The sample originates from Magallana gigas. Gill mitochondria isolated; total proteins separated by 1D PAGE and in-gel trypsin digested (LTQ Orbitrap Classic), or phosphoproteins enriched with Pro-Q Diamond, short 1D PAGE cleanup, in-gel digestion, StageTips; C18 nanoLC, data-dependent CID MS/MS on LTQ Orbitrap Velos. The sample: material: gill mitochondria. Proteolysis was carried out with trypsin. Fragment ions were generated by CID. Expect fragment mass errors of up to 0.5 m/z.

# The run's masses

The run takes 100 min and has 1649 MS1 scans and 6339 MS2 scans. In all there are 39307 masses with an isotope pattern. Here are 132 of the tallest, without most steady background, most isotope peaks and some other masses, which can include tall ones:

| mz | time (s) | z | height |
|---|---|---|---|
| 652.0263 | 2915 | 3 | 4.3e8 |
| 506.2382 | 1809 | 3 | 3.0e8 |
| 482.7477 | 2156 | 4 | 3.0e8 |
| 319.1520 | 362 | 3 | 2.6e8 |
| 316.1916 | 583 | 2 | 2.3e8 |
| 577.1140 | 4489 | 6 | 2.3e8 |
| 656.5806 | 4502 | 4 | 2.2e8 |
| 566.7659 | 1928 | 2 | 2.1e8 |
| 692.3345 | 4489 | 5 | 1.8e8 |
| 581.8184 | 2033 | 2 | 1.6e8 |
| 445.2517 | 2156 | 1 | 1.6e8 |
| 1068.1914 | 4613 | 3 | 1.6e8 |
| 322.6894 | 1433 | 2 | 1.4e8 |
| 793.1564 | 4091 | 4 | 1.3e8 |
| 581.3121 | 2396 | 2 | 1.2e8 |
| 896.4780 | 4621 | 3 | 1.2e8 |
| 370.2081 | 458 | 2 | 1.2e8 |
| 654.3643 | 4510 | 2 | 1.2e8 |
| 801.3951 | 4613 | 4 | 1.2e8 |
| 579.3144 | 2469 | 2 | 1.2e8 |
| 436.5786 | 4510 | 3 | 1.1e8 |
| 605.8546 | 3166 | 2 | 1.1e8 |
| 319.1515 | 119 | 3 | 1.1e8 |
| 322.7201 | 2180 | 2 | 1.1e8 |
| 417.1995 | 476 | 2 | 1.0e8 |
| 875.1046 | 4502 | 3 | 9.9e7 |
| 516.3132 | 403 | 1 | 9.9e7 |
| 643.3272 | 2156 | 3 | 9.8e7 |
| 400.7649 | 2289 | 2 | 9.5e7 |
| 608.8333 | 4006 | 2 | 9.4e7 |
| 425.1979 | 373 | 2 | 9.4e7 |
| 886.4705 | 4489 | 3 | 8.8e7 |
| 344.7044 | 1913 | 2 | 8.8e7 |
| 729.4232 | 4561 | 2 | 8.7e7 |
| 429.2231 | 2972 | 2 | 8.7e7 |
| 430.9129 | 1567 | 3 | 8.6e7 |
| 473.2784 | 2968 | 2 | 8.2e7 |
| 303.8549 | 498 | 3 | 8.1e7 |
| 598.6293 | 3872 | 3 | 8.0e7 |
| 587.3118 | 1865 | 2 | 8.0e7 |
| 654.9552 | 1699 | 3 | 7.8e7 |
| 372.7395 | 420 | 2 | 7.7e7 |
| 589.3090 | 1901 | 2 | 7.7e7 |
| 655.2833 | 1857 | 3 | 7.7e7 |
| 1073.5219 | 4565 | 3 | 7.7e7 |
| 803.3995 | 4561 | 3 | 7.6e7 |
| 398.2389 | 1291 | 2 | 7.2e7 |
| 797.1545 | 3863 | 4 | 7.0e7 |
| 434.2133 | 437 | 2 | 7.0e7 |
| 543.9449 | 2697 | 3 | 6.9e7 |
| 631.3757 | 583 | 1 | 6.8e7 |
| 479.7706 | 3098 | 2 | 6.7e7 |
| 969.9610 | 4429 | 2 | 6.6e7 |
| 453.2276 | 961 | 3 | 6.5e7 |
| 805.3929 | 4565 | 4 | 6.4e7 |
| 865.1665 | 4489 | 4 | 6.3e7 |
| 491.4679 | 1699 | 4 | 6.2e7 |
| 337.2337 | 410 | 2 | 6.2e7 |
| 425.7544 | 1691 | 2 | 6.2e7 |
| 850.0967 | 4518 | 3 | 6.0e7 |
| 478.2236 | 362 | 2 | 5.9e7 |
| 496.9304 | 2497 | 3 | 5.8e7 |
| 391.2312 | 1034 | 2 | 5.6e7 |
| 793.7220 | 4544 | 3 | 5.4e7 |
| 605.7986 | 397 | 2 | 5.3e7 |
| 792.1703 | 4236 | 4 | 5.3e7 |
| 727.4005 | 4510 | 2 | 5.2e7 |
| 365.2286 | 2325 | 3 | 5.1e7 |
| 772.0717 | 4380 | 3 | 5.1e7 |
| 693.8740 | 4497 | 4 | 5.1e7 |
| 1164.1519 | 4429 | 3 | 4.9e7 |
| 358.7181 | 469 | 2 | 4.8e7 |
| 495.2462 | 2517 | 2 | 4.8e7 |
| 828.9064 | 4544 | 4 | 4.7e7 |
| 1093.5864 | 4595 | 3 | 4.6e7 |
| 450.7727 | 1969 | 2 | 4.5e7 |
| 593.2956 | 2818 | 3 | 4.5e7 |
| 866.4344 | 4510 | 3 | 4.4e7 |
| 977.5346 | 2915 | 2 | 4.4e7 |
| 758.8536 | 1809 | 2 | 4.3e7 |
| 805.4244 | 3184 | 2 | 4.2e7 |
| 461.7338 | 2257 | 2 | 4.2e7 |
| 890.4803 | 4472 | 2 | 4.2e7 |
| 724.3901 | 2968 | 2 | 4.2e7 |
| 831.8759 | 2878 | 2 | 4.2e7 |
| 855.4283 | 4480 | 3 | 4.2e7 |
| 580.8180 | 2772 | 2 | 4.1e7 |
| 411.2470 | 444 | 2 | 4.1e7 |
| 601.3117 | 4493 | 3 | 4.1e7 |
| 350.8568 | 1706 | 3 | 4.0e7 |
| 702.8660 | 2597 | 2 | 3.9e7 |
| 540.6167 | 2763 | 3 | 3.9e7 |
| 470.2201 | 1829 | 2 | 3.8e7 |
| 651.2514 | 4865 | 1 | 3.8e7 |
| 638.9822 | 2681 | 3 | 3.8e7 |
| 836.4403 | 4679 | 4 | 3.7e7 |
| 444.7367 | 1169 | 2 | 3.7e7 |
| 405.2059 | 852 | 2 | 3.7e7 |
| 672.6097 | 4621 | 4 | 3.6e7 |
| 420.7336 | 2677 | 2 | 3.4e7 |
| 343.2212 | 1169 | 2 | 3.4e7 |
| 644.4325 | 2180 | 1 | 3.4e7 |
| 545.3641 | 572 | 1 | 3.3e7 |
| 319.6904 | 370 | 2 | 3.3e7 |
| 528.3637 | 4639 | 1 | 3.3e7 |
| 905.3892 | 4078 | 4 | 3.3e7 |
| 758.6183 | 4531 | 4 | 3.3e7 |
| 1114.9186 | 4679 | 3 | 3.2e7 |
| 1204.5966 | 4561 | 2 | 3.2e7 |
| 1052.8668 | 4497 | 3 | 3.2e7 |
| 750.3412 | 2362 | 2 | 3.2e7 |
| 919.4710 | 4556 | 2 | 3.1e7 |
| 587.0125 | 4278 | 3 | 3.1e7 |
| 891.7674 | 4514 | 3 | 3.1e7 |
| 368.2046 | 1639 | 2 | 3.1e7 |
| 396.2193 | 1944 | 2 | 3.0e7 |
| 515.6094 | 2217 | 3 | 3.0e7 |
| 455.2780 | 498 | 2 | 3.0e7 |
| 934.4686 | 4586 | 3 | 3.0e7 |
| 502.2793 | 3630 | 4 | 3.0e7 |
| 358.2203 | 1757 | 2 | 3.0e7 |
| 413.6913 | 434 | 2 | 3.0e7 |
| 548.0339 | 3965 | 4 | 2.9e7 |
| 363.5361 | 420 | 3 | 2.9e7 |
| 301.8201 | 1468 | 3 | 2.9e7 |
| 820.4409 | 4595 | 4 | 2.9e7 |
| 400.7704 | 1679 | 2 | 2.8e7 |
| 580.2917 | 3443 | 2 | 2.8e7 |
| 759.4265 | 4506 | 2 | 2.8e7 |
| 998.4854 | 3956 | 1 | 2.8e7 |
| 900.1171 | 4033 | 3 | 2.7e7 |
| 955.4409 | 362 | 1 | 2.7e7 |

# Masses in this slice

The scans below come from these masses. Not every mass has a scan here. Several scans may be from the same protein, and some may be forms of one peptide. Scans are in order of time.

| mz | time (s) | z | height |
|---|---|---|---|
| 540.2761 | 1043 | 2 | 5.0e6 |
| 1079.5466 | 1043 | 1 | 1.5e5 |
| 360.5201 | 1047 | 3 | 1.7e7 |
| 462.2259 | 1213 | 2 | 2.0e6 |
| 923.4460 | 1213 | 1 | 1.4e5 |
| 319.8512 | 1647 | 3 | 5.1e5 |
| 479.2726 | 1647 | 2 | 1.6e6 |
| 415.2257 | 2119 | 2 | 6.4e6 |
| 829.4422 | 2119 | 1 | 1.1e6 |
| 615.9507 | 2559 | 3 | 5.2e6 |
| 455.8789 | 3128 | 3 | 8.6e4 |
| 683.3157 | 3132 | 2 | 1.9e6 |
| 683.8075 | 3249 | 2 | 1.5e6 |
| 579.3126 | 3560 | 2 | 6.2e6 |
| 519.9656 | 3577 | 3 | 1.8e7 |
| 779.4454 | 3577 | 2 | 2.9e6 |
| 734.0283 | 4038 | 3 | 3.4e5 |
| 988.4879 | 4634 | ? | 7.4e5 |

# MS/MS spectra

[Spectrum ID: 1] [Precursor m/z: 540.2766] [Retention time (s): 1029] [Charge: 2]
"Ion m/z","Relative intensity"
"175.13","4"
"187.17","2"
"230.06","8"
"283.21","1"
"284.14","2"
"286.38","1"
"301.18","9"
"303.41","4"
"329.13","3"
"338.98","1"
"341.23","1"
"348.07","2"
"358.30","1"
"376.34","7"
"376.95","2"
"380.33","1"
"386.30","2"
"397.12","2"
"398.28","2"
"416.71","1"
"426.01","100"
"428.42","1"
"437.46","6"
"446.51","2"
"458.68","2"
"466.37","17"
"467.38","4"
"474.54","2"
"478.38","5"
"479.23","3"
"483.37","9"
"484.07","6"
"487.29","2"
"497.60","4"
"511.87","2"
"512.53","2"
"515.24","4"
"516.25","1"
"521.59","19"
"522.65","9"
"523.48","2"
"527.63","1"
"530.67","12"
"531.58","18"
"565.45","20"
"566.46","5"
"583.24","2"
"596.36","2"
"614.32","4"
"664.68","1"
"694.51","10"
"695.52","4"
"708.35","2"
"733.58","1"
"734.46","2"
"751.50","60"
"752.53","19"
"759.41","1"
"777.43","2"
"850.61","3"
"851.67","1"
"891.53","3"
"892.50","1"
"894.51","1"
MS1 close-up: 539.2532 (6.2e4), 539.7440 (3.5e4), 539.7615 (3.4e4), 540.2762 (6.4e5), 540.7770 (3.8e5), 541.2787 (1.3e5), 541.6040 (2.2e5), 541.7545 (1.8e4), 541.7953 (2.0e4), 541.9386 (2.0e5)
Assignments:
175.13	y1
230.06	b3
301.18	a4
303.41	y2
329.13	b4
376.34	y6^2
426.01	y7^2
466.37	y3
467.38	y3 13C
483.37	y8^2
515.24	b6
516.25	b6 13C
531.58	p-18^2
565.45	y4
566.46	y4 13C
596.36	b7-18
614.32	b7
694.51	y5
695.52	y5 13C
751.50	y6
752.53	y6 13C
850.61	y7
851.67	y7 13C
Top candidate: GGDVGEVYKR
How sure: very high

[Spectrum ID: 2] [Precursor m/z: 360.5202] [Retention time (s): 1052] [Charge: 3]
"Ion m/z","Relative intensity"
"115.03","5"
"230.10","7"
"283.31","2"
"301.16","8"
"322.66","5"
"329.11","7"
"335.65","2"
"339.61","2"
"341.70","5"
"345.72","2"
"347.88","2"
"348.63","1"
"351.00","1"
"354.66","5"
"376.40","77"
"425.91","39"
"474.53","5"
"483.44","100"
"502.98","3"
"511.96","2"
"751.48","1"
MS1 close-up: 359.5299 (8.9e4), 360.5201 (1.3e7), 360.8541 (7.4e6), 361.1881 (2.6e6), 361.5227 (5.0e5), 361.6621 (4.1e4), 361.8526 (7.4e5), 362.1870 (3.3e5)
Same neutral mass as scan 1, in a different charge state and at about the same time. The peaks in common include that scan's b3, b4, y6, y6^2, y7^2 and y8^2.
Assignments:
115.03	b2
230.10	b3
283.31	y4^2
301.16	a4
322.66	y8^3
329.11	b4
341.70	y9^3
354.66	p-18^3
376.40	y6^2
425.91	y7^2
483.44	y8^2
502.98	y9-18^2
751.48	y6
Top candidate: GGDVGEVYKR
How sure: very high

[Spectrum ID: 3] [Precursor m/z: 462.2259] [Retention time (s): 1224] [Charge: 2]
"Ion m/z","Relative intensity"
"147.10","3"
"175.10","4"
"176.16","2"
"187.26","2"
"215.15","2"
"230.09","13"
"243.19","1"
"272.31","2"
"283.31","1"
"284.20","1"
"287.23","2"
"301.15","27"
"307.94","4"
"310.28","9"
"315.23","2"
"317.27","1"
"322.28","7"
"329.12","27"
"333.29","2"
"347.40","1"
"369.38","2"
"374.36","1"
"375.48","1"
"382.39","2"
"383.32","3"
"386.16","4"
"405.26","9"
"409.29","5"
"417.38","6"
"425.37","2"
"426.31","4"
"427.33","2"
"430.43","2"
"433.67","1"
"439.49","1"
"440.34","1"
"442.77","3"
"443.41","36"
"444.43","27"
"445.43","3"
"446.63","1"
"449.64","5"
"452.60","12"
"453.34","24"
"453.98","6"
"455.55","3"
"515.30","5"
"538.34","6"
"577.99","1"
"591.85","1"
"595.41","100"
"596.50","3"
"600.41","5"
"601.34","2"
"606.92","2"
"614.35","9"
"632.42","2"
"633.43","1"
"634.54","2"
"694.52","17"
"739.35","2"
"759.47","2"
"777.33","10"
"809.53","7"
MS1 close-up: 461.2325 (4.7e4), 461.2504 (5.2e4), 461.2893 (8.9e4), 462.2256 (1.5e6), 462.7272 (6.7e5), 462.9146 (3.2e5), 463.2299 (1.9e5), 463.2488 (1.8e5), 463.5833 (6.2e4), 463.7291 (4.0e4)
Relative to scan 1, this peptide measures about 156.10 Da lighter. Shared peaks include that scan's b3, b4, b6 and b7. Moved by the same mass: that scan's y2 to 147.10 (y1 here), y3 to 310.28 (y2 here), y4 to 409.29 (y3 here), y5 to 538.34 (y4 here), y6 to 595.41 (y5 here).
Assignments:
147.10	y1
230.09	b3
301.15	a4
310.28	y2
329.12	b4
386.16	b5
405.26	y7^2
409.29	y3
453.34	p-18^2
515.30	b6
538.34	y4
595.41	y5
596.50	y5 13C
614.35	b7
694.52	y6
777.33	b8
809.53	y7
Top candidate: GGDVGEVYK
How sure: very high

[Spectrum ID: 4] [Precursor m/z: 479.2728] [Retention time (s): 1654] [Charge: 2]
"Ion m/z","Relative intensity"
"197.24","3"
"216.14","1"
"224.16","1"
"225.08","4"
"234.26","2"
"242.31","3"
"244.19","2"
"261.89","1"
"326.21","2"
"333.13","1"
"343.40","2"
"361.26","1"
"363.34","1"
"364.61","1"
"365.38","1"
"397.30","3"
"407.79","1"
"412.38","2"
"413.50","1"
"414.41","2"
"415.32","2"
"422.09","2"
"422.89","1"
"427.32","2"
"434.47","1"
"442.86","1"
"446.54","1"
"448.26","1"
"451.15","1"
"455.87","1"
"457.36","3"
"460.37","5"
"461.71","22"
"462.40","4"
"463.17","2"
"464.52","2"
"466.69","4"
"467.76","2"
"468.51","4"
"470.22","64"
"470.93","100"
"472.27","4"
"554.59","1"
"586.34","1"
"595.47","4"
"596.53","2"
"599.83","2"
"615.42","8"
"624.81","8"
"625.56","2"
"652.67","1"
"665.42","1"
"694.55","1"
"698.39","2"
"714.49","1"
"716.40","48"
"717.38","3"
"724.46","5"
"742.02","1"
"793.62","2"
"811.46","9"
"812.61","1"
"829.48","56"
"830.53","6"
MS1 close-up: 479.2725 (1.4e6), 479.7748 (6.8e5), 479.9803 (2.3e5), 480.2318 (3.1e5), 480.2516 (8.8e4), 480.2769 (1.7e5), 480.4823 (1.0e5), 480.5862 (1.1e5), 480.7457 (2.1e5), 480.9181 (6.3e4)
Assignments:
242.31	b2
397.30	y3
415.32	y7^2
462.40	a4
470.22	p-18^2
472.27	b4-18
615.42	y5
716.40	y6
717.38	y6 13C
724.46	b6
793.62	b7-18
811.46	b7
812.61	b7 13C
829.48	y7
830.53	y7 13C
Top candidate: KLTFAYSK
How sure: very high

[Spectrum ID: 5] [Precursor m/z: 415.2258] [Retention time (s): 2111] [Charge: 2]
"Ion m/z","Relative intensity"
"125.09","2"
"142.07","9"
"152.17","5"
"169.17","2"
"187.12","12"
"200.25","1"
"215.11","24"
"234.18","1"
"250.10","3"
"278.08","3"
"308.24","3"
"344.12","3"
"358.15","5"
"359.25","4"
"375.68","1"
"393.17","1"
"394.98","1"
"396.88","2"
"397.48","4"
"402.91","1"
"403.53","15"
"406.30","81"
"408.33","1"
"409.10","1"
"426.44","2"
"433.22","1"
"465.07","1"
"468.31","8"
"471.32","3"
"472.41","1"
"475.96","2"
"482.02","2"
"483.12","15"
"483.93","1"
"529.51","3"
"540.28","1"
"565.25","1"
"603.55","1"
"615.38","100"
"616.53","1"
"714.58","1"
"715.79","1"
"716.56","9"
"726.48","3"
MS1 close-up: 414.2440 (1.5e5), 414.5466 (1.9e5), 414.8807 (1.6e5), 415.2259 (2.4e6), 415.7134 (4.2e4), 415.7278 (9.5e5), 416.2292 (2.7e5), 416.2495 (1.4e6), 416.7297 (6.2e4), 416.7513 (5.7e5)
Against scan 4, the neutral mass is about 128.09 Da lighter. The peaks in common include scan 4's y3, y5 and y6.
Assignments:
187.12	a2
215.11	b2
308.24	y5^2
344.12	b3-18
397.48	y3
406.30	p-18^2
468.31	y4
615.38	y5
616.53	y5 13C
716.56	y6
Top candidate: LTFAYSK
How sure: very high

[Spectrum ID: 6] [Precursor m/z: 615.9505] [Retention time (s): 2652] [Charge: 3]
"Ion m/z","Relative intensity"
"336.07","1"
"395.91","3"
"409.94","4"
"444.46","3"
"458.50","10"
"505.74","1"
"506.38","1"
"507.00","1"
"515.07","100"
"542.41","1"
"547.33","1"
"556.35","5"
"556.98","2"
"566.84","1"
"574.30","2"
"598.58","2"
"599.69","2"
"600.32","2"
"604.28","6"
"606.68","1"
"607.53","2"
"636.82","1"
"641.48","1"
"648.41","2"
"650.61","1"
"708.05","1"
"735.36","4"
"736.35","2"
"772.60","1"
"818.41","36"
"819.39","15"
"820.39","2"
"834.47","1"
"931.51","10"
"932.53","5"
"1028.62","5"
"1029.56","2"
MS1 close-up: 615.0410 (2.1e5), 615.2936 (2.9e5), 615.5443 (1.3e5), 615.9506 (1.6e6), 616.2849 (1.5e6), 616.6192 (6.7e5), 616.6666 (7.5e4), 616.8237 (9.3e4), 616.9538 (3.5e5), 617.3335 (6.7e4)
Assignments:
409.94	b7^2
458.50	b8^2
515.07	y9^2
735.36	y6
736.35	y6 13C
818.41	b7
819.39	b7 13C
931.51	y8
932.53	y8 13C
1028.62	y9
1029.56	y9 13C
Top candidate: SHEGYPFPPVSTDEQR
How sure: very high

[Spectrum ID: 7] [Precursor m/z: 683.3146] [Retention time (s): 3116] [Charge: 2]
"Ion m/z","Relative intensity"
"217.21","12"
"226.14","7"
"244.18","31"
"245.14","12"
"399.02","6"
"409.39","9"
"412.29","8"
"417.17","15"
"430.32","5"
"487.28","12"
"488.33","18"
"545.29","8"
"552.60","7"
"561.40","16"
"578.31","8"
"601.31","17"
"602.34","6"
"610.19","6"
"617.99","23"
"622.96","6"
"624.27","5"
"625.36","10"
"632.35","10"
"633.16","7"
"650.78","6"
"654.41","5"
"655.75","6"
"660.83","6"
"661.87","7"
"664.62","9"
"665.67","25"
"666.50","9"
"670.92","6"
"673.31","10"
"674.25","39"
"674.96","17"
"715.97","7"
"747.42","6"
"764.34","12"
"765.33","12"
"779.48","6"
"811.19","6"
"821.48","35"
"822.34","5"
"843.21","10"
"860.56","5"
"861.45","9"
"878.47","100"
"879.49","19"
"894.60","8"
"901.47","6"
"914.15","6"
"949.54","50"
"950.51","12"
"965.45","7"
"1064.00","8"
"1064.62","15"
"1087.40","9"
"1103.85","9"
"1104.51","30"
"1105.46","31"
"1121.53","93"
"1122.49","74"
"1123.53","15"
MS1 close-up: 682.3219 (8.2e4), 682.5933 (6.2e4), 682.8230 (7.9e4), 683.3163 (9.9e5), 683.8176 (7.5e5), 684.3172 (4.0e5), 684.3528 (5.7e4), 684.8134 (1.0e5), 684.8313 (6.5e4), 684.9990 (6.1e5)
Assignments:
217.21	a2
226.14	y2-18
244.18	y2
245.14	b2
412.29	y3-18
417.17	b4
430.32	y3
487.28	y4
488.33	b5
545.29	b6
561.40	y11^2
601.31	y5
617.99	y12^2
674.25	p-18^2
764.34	y6
821.48	y7
822.34	y7 13C
861.45	y8-17 or b9-18
878.47	y8
879.49	y8 13C
949.54	y9
950.51	y9 13C
1064.62	y10
1104.51	b11-18 or y11-17
1105.46	b11-17
1121.53	y11
Top candidate: MLGDAGGYNGWPK
How sure: very high

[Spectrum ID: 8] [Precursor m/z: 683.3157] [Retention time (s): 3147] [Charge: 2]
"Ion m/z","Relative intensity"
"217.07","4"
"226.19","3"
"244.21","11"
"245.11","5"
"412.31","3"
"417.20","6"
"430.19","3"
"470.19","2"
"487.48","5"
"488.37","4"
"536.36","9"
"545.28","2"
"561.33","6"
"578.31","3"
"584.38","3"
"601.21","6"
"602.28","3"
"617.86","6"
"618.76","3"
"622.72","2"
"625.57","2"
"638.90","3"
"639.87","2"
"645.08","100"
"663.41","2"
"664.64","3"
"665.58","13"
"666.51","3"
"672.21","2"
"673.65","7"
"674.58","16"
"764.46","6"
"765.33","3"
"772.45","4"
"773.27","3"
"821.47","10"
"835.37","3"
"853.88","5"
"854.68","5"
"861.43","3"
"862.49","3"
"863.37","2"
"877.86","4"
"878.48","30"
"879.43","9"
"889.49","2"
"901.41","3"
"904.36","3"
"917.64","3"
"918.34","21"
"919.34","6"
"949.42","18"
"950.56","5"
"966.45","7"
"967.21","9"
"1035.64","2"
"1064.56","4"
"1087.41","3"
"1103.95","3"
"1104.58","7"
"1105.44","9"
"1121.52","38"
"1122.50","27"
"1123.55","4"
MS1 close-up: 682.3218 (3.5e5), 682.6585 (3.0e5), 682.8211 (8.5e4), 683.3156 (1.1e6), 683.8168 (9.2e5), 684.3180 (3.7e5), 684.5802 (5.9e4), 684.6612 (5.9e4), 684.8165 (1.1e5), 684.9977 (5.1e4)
Same precursor as scan 7. Shared peaks include that scan's y6, y7, y8, y9, y10, y11, y11^2 and y12^2.
Assignments:
226.19	y2-18
244.21	y2
412.31	y3-18
417.20	b4
430.19	y3
545.28	b6
561.33	y11^2
602.28	b7
617.86	y12^2
674.58	p-18^2
764.46	y6
765.33	b8
821.47	y7
878.48	y8
879.43	b9
918.34	b10-18
949.42	y9
950.56	y9 13C
1064.56	y10
1105.44	b11-17
1121.52	y11
Top candidate: MLGDAGGYNGWPK
How sure: very high

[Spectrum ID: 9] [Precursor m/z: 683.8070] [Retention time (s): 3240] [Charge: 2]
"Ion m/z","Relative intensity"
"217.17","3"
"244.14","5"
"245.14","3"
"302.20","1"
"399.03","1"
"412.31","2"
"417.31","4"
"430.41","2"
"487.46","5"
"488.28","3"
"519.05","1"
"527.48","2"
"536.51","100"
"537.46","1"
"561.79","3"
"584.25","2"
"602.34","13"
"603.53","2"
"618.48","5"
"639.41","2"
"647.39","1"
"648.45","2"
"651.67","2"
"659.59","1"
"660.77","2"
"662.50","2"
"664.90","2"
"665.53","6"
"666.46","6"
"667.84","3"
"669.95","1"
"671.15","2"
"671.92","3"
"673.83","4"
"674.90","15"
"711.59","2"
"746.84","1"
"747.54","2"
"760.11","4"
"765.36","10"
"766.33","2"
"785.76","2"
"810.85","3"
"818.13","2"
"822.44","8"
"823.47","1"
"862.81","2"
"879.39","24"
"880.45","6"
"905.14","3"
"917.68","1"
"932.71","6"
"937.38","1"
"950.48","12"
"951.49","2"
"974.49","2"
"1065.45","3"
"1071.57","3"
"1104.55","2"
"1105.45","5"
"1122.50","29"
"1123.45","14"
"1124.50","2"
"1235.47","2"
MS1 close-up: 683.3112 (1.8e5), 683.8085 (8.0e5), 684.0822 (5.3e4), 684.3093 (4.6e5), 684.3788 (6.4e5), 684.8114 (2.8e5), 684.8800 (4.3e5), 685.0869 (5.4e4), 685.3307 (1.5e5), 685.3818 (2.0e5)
Compared with scan 8, the neutral mass is about 0.98 Da heavier. Recurring here: scan 8's b4, y2 and y11^2.
Assignments:
217.17	a2
244.14	y2
245.14	b2
412.31	y3-18
417.31	b4
487.46	y4
488.28	b5
561.79	y11^2
602.34	y5 or b7
618.48	y12^2
674.90	p-18^2
765.36	y6 or b8
822.44	y7
823.47	y7 13C
879.39	y8
937.38	b10
950.48	y9
951.49	y9 13C
1065.45	y10
1122.50	y11
Top candidate: MLGDAGGYN(deam)GWPK
How sure: high

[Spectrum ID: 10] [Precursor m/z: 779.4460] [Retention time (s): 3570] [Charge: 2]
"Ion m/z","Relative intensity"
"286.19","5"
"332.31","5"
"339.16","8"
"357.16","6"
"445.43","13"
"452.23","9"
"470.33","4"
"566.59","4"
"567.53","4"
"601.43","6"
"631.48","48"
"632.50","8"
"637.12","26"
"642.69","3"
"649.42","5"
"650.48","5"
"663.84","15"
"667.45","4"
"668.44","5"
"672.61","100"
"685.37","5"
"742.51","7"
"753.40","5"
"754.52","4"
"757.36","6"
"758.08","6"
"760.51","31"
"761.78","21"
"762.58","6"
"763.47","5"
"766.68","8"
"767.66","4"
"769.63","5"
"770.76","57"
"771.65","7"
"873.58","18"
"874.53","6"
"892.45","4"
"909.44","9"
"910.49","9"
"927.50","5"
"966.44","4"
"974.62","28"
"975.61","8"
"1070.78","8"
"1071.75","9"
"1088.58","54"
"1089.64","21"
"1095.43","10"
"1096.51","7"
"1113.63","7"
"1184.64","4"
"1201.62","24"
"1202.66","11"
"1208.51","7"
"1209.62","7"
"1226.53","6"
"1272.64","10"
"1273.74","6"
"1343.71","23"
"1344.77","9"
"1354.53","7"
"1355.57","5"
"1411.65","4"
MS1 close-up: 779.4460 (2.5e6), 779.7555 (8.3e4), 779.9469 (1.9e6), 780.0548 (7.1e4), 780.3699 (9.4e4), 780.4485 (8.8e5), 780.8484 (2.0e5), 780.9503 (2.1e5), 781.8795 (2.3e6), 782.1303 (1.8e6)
Assignments:
286.19	b3
332.31	y3
339.16	b4-18
357.16	b4
445.43	y4
452.23	b5-18
470.33	b5
601.43	y11^2
631.48	y6
632.50	y6 13C
637.12	y12^2
667.45	b7-18
668.44	b7-17
672.61	y13^2
685.37	b7
742.51	y7-18
760.51	y7
770.76	p-18^2
873.58	y8
874.53	y8 13C
909.44	b9-18
910.49	b9-17
927.50	b9
966.44	b10-18
974.62	y9
975.61	y9 13C
1070.78	y10-18
1071.75	y10-17
1088.58	y10
1089.64	y10 13C
1095.43	b11-18
1113.63	b11
1184.64	y11-17
1201.62	y11
1202.66	y11 13C
1226.53	b12
1272.64	y12
1273.74	y12 13C
1343.71	y13
1344.77	y13 13C
1411.65	b14
Top candidate: TIAALNTLEGELKGK
How sure: very high

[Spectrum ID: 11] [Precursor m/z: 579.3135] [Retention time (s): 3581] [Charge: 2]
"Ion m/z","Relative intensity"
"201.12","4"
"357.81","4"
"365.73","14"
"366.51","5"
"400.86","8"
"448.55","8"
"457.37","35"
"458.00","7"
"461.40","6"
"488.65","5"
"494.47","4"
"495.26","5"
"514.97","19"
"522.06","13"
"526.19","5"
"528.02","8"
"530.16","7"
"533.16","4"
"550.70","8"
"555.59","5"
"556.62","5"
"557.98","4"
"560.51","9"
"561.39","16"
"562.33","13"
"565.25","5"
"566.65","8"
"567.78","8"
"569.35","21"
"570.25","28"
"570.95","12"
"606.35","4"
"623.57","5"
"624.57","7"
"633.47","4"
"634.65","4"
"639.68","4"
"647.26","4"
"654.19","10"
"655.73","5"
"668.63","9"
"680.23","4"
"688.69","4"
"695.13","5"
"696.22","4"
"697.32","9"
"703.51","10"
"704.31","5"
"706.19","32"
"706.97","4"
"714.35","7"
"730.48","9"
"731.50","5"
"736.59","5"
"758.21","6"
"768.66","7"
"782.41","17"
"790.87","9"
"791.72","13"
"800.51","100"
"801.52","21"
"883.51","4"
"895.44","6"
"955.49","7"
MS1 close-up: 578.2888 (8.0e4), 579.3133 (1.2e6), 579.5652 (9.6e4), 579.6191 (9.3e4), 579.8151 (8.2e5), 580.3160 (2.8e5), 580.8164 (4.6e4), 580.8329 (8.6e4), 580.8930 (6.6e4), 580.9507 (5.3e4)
Assignments:
400.86	y6^2
457.37	y7^2
461.40	y3
514.97	y8^2
570.25	p-18^2
697.32	b6
703.51	y5
704.31	y5 13C
782.41	y6-18
800.51	y6
801.52	y6 13C
883.51	b7
Top candidate: (ac)-SDLPELWKK
How sure: very high

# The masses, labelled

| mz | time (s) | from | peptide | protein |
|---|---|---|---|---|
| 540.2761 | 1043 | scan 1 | GGDVGEVYKR | Arginine kinase (A0A8W8JJL1) |
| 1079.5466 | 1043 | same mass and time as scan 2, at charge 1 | GGDVGEVYKR | Arginine kinase (A0A8W8JJL1) |
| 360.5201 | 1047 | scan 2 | GGDVGEVYKR | Arginine kinase (A0A8W8JJL1) |
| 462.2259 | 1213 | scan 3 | GGDVGEVYK | Arginine kinase (A0A8W8JJL1) |
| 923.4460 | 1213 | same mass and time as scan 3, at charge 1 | GGDVGEVYK | Arginine kinase (A0A8W8JJL1) |
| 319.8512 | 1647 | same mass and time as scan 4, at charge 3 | KLTFAYSK | Arginine kinase (A0A8W8JJL1) |
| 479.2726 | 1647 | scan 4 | KLTFAYSK | Arginine kinase (A0A8W8JJL1) |
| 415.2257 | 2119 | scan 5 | LTFAYSK | Arginine kinase (A0A8W8JJL1) |
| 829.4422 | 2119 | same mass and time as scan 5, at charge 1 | LTFAYSK | Arginine kinase (A0A8W8JJL1) |
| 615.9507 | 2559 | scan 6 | SHEGYPFPPVSTDEQR | Arginine kinase (A0A8W8JJL1) |
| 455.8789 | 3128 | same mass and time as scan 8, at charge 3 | MLGDAGGYNGWPK | Arginine kinase (A0A8W8JJL1) |
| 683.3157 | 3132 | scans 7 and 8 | MLGDAGGYNGWPK | Arginine kinase (A0A8W8JJL1) |
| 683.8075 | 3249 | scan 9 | MLGDAGGYN(deam)GWPK | Arginine kinase (A0A8W8JJL1) |
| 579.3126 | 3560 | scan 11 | (ac)-SDLPELWKK | Arginine kinase (A0A8W8JJL1) |
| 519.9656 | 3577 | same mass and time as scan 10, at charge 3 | TIAALNTLEGELKGK | Arginine kinase (A0A8W8JJL1) |
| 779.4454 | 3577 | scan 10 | TIAALNTLEGELKGK | Arginine kinase (A0A8W8JJL1) |
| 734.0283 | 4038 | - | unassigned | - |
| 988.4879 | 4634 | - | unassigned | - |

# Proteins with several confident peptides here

- Scans 1, 2, 3, 4, 5, 6, 7, 8, 9, 10 and 11: 8 peptides of Arginine kinase (A0A8W8JJL1, Magallana gigas). These scans cover residues 27-35, 148-163, 170-184, 212-224, 254-263 and 274-281 of its 375 residues.